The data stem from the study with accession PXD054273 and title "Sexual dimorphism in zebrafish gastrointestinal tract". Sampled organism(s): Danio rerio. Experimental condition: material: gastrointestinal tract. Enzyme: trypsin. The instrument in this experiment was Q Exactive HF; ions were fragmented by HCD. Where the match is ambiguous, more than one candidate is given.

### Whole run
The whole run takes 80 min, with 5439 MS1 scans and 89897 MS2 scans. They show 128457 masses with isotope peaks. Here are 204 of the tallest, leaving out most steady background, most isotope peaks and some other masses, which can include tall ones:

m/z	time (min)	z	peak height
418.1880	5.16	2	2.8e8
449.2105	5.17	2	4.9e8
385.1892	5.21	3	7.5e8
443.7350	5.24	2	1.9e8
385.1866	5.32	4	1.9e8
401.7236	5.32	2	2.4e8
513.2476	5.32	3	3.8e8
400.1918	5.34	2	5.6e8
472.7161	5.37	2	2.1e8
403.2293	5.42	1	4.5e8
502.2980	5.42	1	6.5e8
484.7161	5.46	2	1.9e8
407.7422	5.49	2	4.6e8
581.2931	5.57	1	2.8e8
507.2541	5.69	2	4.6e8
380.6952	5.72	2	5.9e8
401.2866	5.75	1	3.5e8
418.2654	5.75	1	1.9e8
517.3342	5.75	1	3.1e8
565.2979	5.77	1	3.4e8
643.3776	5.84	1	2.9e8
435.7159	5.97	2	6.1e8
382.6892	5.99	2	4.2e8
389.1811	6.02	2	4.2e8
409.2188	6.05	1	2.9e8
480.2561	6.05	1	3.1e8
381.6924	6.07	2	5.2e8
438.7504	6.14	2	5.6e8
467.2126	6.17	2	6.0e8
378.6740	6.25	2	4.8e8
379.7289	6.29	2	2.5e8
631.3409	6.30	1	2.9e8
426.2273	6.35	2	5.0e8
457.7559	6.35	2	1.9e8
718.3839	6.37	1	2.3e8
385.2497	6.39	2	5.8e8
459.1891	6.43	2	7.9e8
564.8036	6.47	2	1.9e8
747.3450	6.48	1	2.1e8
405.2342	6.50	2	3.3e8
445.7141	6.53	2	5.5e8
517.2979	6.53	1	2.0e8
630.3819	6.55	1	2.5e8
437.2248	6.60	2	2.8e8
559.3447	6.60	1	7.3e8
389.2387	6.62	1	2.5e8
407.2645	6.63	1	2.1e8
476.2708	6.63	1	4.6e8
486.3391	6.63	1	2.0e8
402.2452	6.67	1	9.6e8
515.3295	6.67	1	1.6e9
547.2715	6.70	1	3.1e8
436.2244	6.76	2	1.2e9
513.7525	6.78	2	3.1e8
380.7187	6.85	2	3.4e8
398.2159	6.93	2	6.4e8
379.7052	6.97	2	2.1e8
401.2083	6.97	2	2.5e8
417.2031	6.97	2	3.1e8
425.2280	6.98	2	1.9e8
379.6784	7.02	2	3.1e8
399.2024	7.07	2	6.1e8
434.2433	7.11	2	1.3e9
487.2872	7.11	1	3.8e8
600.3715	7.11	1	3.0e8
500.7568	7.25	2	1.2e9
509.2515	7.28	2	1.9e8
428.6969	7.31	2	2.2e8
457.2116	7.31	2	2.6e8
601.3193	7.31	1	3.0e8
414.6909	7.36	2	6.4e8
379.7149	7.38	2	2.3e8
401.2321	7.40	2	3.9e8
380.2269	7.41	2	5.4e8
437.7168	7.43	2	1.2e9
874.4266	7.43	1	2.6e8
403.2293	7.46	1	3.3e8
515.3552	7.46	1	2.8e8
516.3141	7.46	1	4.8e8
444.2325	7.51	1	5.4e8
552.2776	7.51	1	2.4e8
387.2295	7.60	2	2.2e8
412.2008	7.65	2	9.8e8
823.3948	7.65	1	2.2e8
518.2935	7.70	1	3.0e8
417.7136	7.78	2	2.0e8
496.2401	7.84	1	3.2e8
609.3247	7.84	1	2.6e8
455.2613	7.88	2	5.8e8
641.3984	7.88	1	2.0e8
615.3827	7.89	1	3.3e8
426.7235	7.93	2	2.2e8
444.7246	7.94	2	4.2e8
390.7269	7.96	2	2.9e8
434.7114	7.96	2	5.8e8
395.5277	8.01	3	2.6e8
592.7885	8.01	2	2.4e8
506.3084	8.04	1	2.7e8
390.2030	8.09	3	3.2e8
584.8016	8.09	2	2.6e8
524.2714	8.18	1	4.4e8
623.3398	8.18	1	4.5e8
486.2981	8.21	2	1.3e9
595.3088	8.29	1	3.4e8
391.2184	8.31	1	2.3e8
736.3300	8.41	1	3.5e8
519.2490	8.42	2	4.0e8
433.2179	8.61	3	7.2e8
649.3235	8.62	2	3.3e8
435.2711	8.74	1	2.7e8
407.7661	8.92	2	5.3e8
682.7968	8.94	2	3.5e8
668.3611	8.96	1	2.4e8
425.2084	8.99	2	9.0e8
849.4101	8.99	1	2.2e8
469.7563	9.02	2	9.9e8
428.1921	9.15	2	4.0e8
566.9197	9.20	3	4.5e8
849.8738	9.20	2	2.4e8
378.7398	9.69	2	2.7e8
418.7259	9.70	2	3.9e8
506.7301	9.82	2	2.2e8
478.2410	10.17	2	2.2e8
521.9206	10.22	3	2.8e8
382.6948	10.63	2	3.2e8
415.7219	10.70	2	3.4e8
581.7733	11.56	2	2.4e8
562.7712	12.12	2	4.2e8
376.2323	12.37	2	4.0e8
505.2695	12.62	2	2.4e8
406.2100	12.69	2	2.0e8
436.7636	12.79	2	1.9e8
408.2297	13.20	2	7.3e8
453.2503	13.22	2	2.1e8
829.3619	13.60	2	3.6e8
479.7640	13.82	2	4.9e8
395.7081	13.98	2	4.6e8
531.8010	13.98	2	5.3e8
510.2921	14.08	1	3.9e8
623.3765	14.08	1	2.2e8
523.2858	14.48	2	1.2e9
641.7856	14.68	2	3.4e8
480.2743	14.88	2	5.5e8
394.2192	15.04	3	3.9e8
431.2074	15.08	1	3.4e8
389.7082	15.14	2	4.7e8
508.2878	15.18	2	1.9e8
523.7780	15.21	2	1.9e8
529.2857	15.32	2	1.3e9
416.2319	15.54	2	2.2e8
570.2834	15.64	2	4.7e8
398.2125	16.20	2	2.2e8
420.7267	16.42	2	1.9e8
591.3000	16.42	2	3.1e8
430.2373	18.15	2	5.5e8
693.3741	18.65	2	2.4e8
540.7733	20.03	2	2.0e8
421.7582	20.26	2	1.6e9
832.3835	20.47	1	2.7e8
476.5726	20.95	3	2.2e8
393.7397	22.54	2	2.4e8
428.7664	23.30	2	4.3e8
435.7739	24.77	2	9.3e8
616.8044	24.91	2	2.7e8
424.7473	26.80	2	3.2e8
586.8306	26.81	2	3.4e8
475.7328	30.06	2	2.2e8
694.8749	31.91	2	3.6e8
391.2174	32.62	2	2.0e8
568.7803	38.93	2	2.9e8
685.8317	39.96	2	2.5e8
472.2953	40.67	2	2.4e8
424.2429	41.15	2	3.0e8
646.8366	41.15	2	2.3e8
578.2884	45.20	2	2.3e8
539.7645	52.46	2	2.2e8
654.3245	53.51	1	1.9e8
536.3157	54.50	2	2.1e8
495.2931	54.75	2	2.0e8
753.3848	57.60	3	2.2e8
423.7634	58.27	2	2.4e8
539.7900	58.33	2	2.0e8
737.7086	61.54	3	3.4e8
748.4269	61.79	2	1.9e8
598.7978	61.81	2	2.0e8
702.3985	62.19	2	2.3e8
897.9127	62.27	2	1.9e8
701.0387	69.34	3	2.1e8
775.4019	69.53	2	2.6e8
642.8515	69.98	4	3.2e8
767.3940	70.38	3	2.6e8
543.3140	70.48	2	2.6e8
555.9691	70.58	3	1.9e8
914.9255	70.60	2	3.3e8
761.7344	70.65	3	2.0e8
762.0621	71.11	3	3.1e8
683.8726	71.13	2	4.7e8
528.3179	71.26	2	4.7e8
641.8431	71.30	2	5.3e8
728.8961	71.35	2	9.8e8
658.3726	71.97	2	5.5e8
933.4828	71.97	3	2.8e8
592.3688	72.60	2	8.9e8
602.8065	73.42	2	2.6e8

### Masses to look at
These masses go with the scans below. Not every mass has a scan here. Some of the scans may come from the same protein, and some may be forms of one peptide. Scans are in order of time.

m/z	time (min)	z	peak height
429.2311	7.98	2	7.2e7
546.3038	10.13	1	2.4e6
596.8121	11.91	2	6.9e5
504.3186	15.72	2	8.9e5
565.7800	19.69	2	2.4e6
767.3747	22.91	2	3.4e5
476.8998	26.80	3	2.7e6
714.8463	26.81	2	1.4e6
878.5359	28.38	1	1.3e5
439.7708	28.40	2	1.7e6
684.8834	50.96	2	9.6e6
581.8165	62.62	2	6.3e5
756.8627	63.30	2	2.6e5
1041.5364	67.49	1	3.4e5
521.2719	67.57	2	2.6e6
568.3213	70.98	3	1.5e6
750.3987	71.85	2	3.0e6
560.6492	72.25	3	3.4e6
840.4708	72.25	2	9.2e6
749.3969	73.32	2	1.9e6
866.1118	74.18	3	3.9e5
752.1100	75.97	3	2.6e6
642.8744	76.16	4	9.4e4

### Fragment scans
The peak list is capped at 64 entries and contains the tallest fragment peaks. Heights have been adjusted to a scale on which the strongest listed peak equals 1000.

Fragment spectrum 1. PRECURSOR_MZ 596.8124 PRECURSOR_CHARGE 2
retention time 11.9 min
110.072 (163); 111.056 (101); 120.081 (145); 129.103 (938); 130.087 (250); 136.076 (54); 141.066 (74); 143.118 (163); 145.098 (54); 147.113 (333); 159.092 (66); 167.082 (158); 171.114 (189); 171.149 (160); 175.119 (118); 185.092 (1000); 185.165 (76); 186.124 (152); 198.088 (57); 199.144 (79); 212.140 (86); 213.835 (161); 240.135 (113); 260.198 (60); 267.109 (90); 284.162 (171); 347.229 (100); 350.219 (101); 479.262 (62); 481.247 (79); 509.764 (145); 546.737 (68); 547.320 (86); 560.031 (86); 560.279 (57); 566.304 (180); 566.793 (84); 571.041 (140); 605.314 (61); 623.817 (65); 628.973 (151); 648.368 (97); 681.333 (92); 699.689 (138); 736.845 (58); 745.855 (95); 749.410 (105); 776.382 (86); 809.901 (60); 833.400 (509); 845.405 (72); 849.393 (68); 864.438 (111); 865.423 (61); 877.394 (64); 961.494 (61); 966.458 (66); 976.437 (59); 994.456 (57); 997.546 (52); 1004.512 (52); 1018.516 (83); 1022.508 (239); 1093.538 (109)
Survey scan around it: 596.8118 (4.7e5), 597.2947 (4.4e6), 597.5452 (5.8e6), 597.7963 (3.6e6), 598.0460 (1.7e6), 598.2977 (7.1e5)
Candidate: VAGTDTTGTTLR, 0.99
Assignments: y1 (175.119), y5 (547.320), y6 (648.368), y7 (749.410), y8 (864.438), y10 (1022.508), y11 (1093.538), b2 (171.114), b11 (1018.516), y10-H2O (1004.512), a2 (143.118)

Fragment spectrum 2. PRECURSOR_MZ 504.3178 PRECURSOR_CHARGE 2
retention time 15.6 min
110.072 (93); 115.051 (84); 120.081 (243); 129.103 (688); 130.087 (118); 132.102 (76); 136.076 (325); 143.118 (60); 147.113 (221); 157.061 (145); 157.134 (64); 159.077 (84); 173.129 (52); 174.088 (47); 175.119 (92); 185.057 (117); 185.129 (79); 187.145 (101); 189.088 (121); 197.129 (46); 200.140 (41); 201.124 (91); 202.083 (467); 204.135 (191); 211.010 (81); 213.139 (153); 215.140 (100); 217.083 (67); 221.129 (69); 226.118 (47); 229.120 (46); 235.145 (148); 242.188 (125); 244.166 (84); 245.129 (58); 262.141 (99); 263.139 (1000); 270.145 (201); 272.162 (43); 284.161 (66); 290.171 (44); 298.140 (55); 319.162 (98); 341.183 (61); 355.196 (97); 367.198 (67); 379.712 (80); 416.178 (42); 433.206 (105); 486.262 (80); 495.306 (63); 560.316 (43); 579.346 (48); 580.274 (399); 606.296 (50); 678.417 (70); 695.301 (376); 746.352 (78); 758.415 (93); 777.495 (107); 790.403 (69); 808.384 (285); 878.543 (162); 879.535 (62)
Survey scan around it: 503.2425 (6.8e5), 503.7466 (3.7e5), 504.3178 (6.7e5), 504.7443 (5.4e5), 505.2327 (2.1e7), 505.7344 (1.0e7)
Candidate: KTVVLVGYK as its M+1 isotope, 0.85
Assignments: y1 (147.113), y3 (367.198), y5 (579.346), y6 (678.417), y7 (777.495), y8 (878.543), y1-H2O (129.103), y1-NH3 (130.087), precursor-NH3²⁺ (495.306), imm(Y) (136.076)

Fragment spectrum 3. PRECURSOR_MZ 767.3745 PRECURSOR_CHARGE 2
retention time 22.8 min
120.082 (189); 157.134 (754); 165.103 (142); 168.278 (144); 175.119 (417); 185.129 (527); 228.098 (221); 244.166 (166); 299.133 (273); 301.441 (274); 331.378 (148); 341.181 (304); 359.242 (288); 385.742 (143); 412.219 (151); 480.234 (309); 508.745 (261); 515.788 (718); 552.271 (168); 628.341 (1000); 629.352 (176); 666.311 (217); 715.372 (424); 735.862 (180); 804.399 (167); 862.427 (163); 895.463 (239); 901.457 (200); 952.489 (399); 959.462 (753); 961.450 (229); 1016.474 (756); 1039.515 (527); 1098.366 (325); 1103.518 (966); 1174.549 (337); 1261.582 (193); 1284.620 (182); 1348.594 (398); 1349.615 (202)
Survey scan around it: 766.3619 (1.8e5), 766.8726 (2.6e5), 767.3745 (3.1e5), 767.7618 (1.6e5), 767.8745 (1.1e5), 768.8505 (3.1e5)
Candidate: AISSASGPM(+15.99)SPGDALR as its M+1 isotope, 0.85; AISSASGP(+15.99)MSPGDALR as its M+1 isotope, 0.10
The doubt is over which residue is modified.
Assignments for the leading candidate: y1 (175.119), y3 (359.242), y6 (628.341), y7 (715.372), y9 (959.462), y9²⁺ (480.234), y10 (1016.474), y10²⁺ (508.745), y11 (1103.518), y12 (1174.549), y13 (1261.582), b2 (185.129), y9-CH4SO (895.463), y10-CH4SO (952.489), y11-CH4SO (1039.515), y14-CH4SO (1284.620), b4-H2O (341.181), b5-H2O (412.219), a2 (157.134), a3 (244.166)

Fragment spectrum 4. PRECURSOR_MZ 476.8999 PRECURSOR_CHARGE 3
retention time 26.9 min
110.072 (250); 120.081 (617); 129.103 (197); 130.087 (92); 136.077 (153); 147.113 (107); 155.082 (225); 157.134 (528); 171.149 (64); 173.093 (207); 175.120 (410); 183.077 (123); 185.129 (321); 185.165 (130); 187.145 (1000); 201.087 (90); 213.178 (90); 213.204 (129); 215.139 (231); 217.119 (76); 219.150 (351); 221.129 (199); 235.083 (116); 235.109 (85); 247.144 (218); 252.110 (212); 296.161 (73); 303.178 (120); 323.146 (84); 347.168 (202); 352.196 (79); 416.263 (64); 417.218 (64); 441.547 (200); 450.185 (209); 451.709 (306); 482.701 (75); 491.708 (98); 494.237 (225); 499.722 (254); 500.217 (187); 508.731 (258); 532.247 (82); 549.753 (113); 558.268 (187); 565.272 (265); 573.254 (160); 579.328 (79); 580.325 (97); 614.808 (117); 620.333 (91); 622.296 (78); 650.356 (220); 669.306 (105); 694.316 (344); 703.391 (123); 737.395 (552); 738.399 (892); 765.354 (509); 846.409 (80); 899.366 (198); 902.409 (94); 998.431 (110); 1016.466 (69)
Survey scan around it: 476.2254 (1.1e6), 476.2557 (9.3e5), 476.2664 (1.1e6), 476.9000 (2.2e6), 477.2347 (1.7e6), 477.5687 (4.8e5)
Candidate: EALVNHAEAFGDR, 0.99
Assignments: y1 (175.120), y3 (347.168), y4 (494.237), y5 (565.272), y6 (694.316), y7 (765.354), y8 (902.409), y8²⁺ (451.709), y9 (1016.466), y9²⁺ (508.731), y10²⁺ (558.268), y11²⁺ (614.808), b2 (201.087), y9-H2O²⁺ (499.722), y9-NH3²⁺ (500.217), y10-NH3²⁺ (549.753), b2-H2O (183.077), b3-H2O (296.161), b8-H2O (846.409), a2 (173.093), int. NHA (323.146), imm(H) (110.072), imm(F) (120.081)

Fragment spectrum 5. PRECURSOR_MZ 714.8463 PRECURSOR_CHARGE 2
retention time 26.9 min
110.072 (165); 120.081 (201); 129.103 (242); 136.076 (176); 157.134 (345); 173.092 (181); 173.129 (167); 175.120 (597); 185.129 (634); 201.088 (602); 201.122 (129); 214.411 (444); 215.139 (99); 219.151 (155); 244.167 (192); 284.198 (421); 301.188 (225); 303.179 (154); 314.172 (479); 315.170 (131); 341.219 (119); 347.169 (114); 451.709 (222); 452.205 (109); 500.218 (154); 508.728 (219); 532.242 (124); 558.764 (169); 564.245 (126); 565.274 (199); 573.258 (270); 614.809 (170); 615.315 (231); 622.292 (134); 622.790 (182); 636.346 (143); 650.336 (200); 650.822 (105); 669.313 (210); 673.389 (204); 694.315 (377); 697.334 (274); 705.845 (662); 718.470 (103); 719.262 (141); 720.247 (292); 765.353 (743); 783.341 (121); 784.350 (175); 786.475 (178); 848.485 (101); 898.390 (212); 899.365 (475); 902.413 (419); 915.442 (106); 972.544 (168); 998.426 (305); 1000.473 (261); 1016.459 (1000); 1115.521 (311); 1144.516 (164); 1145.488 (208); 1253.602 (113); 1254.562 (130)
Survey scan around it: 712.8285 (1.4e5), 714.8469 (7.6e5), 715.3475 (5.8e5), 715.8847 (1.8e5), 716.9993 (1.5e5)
The same neutral mass as scan 4, in a different charge state and at about the same time. Shared peaks include that scan's y5, y6, y7, y8, y8²⁺, y9, y9²⁺ and y11²⁺.
Candidate: EALVNHAEAFGDR, 0.99
Assignments: y1 (175.120), y3 (347.169), y5 (565.274), y6 (694.315), y7 (765.353), y8 (902.413), y8²⁺ (451.709), y9 (1016.459), y9²⁺ (508.728), y10 (1115.521), y11²⁺ (614.809), y12²⁺ (650.336), b2 (201.088), b3 (314.172), b12 (1254.562), y9-NH3²⁺ (500.218), a2 (173.092), precursor-H2O²⁺ (705.845), int. AL-CO (157.134), int. AL (185.129), int. ALV (284.198), imm(H) (110.072), imm(F) (120.081), y11²⁺ 13C (615.315)

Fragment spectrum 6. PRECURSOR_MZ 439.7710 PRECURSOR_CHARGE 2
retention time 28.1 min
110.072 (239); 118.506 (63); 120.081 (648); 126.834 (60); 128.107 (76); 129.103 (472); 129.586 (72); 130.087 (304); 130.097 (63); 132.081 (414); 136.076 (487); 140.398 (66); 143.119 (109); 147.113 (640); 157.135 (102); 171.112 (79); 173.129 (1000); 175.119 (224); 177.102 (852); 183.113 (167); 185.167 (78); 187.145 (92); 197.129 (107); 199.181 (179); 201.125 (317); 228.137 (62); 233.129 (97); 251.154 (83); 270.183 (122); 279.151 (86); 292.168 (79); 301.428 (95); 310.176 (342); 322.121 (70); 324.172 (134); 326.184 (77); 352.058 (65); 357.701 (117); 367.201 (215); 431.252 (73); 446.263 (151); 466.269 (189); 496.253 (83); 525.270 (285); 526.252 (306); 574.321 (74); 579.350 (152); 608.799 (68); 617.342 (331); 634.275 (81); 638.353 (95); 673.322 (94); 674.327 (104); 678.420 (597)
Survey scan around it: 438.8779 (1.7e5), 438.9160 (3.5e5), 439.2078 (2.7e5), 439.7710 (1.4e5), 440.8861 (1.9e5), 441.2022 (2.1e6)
Candidate: TVVLVGYK, 0.99
Assignments: y1 (147.113), y2 (310.176), y3 (367.201), y4 (466.269), y5 (579.350), y6 (678.420), b2 (201.125), y1-H2O (129.103), y1-NH3 (130.087), y2-H2O (292.168), b2-H2O (183.113), a2 (173.129), precursor-NH3²⁺ (431.252), int. LVG (270.183), imm(Y) (136.076)

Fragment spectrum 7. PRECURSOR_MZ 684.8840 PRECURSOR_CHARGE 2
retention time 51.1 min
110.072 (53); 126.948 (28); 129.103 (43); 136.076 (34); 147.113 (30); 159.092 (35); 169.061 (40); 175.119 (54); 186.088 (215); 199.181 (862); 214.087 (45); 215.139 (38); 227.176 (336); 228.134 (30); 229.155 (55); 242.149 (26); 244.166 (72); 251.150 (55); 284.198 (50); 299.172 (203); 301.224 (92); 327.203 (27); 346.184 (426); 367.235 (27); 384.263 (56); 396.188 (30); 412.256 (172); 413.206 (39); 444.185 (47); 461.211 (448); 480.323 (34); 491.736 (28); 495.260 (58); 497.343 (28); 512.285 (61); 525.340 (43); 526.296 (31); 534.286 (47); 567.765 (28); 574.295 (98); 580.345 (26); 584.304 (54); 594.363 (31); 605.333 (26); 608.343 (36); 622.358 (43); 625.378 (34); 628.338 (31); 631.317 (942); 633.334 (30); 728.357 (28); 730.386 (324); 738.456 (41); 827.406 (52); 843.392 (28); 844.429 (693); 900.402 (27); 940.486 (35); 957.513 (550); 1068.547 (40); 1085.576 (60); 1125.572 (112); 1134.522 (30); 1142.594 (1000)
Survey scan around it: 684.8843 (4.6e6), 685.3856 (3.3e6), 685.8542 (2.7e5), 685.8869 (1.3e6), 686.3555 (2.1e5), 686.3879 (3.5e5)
Candidate: no peptide assigned

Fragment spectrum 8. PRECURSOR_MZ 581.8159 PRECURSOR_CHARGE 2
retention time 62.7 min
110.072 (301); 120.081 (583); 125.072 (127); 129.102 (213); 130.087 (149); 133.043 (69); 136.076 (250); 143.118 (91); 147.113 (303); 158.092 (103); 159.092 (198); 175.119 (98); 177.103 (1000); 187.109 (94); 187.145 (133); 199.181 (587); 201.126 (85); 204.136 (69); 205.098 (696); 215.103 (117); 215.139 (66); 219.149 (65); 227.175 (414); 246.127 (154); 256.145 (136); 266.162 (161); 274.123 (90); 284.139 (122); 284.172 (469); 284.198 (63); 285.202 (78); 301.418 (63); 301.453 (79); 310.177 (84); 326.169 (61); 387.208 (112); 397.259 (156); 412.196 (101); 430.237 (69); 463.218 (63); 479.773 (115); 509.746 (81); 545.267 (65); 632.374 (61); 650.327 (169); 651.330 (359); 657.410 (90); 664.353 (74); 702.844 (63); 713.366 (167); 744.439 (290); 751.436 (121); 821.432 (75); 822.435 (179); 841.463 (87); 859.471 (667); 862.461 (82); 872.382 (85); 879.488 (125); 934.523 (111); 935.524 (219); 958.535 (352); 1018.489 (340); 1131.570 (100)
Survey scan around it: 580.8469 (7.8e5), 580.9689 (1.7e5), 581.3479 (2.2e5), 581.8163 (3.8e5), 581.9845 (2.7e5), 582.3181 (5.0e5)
Candidate: GFVDSFLIHK, 0.99
Assignments: y1 (147.113), y2 (284.172), y3 (397.259), y5 (657.410), y6 (744.439), y7 (859.471), y7²⁺ (430.237), y8 (958.535), y8²⁺ (479.773), b2 (205.098), y1-H2O (129.102), y1-NH3 (130.087), y2-H2O (266.162), y7-H2O (841.463), a2 (177.103), int. VD-CO (187.109), int. LI-CO (199.181), int. VD (215.103), int. LI (227.175), int. DSFL (463.218), imm(H) (110.072), imm(F) (120.081)

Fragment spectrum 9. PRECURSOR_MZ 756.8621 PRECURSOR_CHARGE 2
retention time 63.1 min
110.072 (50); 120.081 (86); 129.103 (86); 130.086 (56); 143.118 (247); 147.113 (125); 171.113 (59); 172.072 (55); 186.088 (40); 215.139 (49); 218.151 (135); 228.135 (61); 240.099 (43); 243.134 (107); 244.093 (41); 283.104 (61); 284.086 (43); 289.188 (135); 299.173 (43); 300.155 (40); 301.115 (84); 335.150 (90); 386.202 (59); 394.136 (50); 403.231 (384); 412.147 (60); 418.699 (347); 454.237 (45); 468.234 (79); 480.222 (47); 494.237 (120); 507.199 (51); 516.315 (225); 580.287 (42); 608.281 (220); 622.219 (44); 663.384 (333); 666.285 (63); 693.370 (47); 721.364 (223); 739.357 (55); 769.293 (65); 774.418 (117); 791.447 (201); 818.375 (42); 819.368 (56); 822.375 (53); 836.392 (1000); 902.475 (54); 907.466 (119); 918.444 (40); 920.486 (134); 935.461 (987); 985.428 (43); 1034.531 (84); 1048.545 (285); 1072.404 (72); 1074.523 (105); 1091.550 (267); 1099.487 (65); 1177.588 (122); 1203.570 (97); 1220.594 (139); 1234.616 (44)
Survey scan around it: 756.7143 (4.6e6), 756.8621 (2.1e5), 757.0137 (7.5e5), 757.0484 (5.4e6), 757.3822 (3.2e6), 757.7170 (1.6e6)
Candidate: EALVNYAEQFGDR as its M+1 isotope, 0.65
Assignments: y4 (494.237), y7 (822.375), y8 (985.428), y9 (1099.487), imm(F) (120.081)

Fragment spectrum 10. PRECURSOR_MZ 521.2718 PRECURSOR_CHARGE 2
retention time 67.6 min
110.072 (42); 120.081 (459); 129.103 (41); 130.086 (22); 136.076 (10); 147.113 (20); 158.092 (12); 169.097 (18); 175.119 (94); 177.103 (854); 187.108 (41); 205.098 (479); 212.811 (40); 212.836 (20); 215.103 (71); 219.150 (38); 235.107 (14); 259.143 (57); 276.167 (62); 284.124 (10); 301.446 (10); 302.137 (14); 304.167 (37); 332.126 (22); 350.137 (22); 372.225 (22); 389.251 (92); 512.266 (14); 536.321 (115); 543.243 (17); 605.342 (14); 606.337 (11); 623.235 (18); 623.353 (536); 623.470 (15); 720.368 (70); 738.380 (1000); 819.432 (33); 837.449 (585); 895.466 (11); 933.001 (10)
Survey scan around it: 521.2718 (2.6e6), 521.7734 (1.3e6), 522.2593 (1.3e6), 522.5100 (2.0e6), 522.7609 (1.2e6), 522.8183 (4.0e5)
Candidate: GFVDSFLTR, 0.99
Assignments: y1 (175.119), y2 (276.167), y3 (389.251), y4 (536.321), y5 (623.353), y6 (738.380), y7 (837.449), b2 (205.098), b3 (304.167), y1-NH3 (158.092), y2-NH3 (259.143), y3-NH3 (372.225), y5-H2O (605.342), y6-H2O (720.368), y7-H2O (819.432), a2 (177.103), precursor-H2O²⁺ (512.266), int. VD-CO (187.108), int. VD (215.103), int. SF (235.107), int. VDS-H2O (284.124), int. VDS (302.137), int. DSF-H2O (332.126), int. DSF (350.137), imm(F) (120.081)

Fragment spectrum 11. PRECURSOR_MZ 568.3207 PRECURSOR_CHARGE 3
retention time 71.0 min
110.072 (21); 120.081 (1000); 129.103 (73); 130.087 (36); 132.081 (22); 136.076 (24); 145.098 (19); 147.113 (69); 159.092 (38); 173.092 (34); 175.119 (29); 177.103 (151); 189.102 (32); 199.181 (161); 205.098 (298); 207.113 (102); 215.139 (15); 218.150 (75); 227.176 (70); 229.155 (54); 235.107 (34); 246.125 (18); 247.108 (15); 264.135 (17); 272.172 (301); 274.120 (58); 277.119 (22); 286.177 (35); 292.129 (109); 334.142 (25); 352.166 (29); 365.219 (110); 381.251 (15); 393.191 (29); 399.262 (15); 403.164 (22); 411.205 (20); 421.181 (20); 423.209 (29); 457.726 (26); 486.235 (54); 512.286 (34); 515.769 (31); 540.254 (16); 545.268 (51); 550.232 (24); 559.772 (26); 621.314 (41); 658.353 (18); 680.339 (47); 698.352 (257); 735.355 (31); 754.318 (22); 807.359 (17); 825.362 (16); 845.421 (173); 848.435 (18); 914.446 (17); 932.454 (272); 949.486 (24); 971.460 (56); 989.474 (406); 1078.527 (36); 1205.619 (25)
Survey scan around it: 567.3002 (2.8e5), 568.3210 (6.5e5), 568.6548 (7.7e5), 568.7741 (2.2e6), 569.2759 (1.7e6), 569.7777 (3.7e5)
Candidate: LITALLETLNPHDPR, 0.99
Assignments: y1 (175.119), y2 (272.172), y5 (621.314), y6 (735.355), y7 (848.435), y8 (949.486), y9 (1078.527), b2 (227.176), b4 (399.262), y8-NH3 (932.454), b4-H2O (381.251), a2 (199.181), int. ITA (286.177), imm(H) (110.072)
Probable second peptide in the scan: FGSFEGFFAK [z=2] - y1 (147.113), b2 (205.098), y2 (218.150), b3 (292.129), y3 (365.219), y4 (512.286), y6 (698.352), y7 (845.421), y9 (989.474)

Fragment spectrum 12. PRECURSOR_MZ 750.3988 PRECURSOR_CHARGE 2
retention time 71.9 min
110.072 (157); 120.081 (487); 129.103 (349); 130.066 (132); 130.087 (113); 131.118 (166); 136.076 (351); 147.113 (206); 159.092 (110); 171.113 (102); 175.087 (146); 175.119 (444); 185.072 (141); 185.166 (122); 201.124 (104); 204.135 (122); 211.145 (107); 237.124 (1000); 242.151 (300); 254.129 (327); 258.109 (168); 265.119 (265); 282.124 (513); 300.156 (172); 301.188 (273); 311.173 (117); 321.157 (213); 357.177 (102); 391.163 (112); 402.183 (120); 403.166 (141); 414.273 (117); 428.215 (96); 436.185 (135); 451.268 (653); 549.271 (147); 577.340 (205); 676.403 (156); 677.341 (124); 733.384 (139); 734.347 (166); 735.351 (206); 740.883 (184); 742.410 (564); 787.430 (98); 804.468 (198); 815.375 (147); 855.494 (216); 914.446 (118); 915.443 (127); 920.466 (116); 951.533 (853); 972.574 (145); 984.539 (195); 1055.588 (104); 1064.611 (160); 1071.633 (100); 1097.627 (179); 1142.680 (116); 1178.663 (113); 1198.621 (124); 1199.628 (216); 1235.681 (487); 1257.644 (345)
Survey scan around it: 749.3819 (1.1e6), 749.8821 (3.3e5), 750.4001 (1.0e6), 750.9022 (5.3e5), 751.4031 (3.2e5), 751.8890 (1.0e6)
Candidate: TYGNIFQVYLGPK, 0.99
Assignments: y1 (147.113), y3 (301.188), y4 (414.273), y5 (577.340), y6 (676.403), y7 (804.468), y8 (951.533), y9 (1064.611), y10 (1178.663), y11 (1235.681), b2 (265.119), b4 (436.185), b5 (549.271), b10 (1199.628), y1-H2O (129.103), y1-NH3 (130.087), y7-NH3 (787.430), a2 (237.124), imm(F) (120.081), imm(Y) (136.076)

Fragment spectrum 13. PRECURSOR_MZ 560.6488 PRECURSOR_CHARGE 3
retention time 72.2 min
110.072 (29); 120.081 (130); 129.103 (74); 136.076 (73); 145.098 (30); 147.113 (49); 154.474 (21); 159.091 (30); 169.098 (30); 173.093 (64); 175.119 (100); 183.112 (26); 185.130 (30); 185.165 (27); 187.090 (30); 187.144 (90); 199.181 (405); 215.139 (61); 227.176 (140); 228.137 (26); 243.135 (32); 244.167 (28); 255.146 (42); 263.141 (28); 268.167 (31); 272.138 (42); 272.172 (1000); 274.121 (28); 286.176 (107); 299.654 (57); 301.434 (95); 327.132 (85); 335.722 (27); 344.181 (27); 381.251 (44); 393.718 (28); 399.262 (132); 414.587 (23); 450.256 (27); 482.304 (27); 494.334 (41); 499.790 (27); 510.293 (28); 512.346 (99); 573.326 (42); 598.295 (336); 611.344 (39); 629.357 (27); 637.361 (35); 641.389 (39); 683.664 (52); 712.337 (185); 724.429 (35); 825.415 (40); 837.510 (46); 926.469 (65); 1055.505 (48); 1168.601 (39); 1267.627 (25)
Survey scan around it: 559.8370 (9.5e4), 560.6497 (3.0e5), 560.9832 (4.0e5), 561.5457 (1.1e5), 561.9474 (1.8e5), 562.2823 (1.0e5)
Candidate: LITALLETLNPNDPR, 0.99
Assignments: y1 (175.119), y2 (272.172), y5 (598.295), y5²⁺ (299.654), y6 (712.337), y7 (825.415), y8 (926.469), y9 (1055.505), y10 (1168.601), b2 (227.176), b4 (399.262), b5 (512.346), y2-NH3 (255.146), b4-H2O (381.251), b5-H2O (494.334), b8-H2O (837.510), a2 (199.181), int. TA-CO (145.098), int. TA (173.093), int. AL (185.130), int. IT-CO (187.144), int. IT (215.139), int. LN (228.137), int. LE (243.135), int. ITA-H2O (268.167), int. ITA (286.176), int. PND (327.132), int. LET (344.181)

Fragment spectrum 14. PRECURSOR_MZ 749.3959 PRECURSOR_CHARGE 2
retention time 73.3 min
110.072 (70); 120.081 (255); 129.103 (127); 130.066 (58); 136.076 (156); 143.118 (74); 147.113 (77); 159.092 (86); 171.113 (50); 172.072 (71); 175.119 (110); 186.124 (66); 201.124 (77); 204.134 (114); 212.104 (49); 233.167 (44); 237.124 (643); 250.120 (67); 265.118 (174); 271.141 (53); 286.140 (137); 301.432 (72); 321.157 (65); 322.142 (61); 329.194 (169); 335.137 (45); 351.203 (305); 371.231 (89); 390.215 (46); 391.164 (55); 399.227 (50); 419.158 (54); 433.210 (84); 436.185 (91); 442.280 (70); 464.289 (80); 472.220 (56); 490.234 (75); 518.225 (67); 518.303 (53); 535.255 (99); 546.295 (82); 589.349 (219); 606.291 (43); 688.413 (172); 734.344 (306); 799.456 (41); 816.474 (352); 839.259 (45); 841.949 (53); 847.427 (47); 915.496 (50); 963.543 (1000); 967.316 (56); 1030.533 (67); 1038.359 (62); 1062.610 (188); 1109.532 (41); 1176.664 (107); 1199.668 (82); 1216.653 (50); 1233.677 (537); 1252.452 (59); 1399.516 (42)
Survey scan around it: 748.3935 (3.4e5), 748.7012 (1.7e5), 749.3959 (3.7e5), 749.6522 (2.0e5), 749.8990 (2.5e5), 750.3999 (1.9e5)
Candidate: TYGNVFQVFLGPR, 0.99
Assignments: y1 (175.119), y3 (329.194), y4 (442.280), y5 (589.349), y6 (688.413), y7 (816.474), y8 (963.543), y9 (1062.610), y10 (1176.664), y11 (1233.677), b2 (265.118), b3 (322.142), b4 (436.185), b5 (535.255), y7-NH3 (799.456), y11-NH3 (1216.653), b4-NH3 (419.158), b5-NH3 (518.225), a2 (237.124), int. LG-CO (143.118), int. LG (171.113), int. GN (172.072), int. GNV (271.141), int. YGN (335.137), imm(F) (120.081), imm(Y) (136.076)

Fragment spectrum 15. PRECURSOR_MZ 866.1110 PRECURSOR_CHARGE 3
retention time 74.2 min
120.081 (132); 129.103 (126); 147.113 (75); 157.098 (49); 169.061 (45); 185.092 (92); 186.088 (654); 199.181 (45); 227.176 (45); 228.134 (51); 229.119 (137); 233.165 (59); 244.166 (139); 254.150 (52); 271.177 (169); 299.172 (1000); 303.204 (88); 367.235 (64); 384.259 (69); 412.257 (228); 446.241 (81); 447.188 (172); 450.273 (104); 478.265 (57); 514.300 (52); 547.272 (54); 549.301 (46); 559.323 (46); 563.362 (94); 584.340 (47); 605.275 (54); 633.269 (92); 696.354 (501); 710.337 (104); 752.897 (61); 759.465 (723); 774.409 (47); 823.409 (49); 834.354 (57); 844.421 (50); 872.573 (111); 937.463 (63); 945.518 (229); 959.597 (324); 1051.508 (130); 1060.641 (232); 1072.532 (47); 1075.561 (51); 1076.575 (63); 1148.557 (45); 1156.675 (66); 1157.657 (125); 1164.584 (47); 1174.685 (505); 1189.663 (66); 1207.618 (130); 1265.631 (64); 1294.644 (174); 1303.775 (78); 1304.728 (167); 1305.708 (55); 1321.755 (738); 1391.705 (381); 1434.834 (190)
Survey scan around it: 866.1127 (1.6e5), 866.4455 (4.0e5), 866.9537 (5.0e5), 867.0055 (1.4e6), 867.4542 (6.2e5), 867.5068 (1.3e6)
Candidate: IDKVQFEETIQTLNNLYAEAEK, 0.90
Assignments: y1 (147.113), y5 (547.272), y6 (710.337), y8 (937.463), y9 (1051.508), y10 (1164.584), y11 (1265.631), b2 (229.119), b5 (584.340), y1-H2O (129.103), b9-H2O (1072.532), imm(F) (120.081)
Probable second peptide in the scan: ANIIFNTSLPVLFGVK [z=2] - b2 (186.088), b3 (299.172), y3 (303.204), b4 (412.257), y4 (450.273), b5 (559.323), y9 (959.597), y10 (1060.641), y11 (1174.685), y12 (1321.755), y13 (1434.834)

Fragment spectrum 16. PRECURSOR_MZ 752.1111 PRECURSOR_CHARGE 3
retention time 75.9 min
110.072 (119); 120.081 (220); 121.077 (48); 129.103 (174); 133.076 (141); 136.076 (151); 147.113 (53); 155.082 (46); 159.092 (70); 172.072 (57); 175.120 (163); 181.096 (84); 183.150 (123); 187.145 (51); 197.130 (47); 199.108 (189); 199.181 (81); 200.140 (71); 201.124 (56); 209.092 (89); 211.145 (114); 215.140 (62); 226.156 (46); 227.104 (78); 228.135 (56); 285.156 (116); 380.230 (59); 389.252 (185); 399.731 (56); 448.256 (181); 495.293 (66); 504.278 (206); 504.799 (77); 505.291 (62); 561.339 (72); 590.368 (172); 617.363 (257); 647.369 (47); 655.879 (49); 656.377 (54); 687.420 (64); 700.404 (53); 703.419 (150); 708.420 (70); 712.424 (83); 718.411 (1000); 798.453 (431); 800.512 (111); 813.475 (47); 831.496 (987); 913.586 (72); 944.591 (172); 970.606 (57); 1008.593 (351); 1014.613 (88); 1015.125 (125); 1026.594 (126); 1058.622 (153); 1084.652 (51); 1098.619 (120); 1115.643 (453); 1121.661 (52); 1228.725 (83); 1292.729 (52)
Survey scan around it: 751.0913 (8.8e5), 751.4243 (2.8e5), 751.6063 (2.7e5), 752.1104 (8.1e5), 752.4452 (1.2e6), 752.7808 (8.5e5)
Candidate: EPPGPKPLPLLGNLLTLDLTR, 0.99
Assignments: y1 (175.120), y3 (389.252), y4 (504.278), y5 (617.363), y6 (718.411), y7 (831.496), y8 (944.591), y9 (1058.622), y10 (1115.643), y11 (1228.725), y19²⁺ (1014.613), b2 (227.104), b10 (1026.594), b13²⁺ (655.879), b14²⁺ (712.424), y6-H2O (700.404), y7-H2O (813.475), y10-NH3 (1098.619), b2-H2O (209.092), b8-H2O (798.453), b8-H2O²⁺ (399.731), b9-H2O²⁺ (448.256), b10-H2O (1008.593), b10-H2O²⁺ (504.799), b10-NH3²⁺ (505.291), b11-H2O (1121.661), b11-H2O²⁺ (561.339), b13-H2O (1292.729), b13-NH3²⁺ (647.369), b14-H2O²⁺ (703.419), a2 (199.108), int. PG (155.082), int. GN (172.072), int. PL-CO (183.150), int. LT-CO (187.145), int. LT-H2O (197.130), int. NL-CO (200.140), int. PL (211.145), int. LT (215.140), int. PK (226.156), int. NL (228.135), int. LGN (285.156), int. PGPK (380.230), int. PLLGN (495.293), int. PGPKPL (590.368), b13²⁺ 13C (656.377)

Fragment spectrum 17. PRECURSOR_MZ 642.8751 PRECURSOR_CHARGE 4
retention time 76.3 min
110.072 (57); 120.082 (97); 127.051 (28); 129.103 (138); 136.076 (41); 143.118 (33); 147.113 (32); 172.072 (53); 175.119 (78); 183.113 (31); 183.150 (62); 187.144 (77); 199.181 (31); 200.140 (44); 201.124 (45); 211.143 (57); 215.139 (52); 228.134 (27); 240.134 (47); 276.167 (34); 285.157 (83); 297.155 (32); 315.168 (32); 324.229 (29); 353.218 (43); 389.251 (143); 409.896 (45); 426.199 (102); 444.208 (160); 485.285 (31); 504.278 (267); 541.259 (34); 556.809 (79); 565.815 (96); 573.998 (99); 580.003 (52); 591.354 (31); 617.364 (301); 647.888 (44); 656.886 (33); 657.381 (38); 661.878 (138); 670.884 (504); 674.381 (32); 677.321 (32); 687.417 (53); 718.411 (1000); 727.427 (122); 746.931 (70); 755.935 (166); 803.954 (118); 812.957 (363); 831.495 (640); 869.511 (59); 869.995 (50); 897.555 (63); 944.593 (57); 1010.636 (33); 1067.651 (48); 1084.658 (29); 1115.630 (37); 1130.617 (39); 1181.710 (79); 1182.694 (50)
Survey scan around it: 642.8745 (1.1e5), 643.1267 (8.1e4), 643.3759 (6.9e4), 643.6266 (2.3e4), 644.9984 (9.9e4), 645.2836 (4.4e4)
Relative to scan 16, the neutral mass is about 314.16 Da heavier. The peaks in common include scan 16's y1, y3, y4, y5, y6 and y7. Moved by the same mass, divided by the ion's charge: scan 16's b2 to 541.259 (b5 here), b13²⁺ to 812.957 (b16²⁺ here).
Candidate: EGKEPPGPKPLPLLGNLLTLDLTR, 0.99
Assignments: y1 (175.119), y2 (276.167), y3 (389.251), y4 (504.278), y5 (617.364), y6 (718.411), y7 (831.495), b3 (315.168), b4 (444.208), b5 (541.259), b11 (1130.617), b11²⁺ (565.815), b12³⁺ (409.896), b13²⁺ (670.884), b14²⁺ (727.427), b14³⁺ (485.285), b15²⁺ (755.935), b16²⁺ (812.957), b17³⁺ (580.003), y22-H2O²⁺ (1182.694), b3-H2O (297.155), b4-H2O (426.199), b7-H2O (677.321), b11-H2O²⁺ (556.809), b13-H2O²⁺ (661.878), b15-H2O²⁺ (746.931), b16-H2O²⁺ (803.954), int. GN (172.072), int. PL-CO (183.150), int. LT-CO (187.144), int. NL-CO (200.140), int. PL (211.143), int. LT (215.139), int. NL (228.134), int. LGN (285.157), int. LPL (324.229)

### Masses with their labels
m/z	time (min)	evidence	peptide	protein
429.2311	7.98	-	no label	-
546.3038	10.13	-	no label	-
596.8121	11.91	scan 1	VAGTDTTGTTLR	cyp2k18
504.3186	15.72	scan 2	KTVVLVGYK as its M+1 isotope	cyp2k18
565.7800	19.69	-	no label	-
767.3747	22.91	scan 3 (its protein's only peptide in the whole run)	AISSASGPM(+15.99)SPGDALR as its M+1 isotope (site uncertain)	zfr (rests on one peptide)
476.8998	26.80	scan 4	EALVNHAEAFGDR	cyp2k18
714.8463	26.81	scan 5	EALVNHAEAFGDR	cyp2k18
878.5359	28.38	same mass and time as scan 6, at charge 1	TVVLVGYK	cyp2k18
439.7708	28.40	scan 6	TVVLVGYK	cyp2k18
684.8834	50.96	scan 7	no label	-
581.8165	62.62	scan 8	GFVDSFLIHK	cyp2k18
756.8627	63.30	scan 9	EALVNYAEQFGDR as its M+1 isotope (uncertain)	a variant or close relative of cyp2k18, if the peptide is right
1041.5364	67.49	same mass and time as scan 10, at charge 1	GFVDSFLTR	a variant or close relative of cyp2k18
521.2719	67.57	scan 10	GFVDSFLTR	a variant or close relative of cyp2k18
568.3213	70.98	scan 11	LITALLETLNPHDPR	a variant or close relative of cyp2k18
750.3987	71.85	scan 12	TYGNIFQVYLGPK	cyp2k18
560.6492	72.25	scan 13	LITALLETLNPNDPR	cyp2k18
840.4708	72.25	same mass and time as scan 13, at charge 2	LITALLETLNPNDPR	cyp2k18
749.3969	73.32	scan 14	TYGNVFQVFLGPR	a variant or close relative of cyp2k18
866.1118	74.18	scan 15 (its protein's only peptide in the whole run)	IDKVQFEETIQTLNNLYAEAEK	golga7 (rests on one peptide)
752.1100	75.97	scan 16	EPPGPKPLPLLGNLLTLDLTR	cyp2k18
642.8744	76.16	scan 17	EGKEPPGPKPLPLLGNLLTLDLTR	cyp2k18

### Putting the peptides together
- Scans 1, 2, 4, 5, 6, 8, 10, 11, 12, 13, 14, 16 and 17: 12 peptides of Cytochrome P450 2K18 isoform X1 (cyp2k18, A0A8M2BB11) or of its close relatives. Scan 9 may belong here too.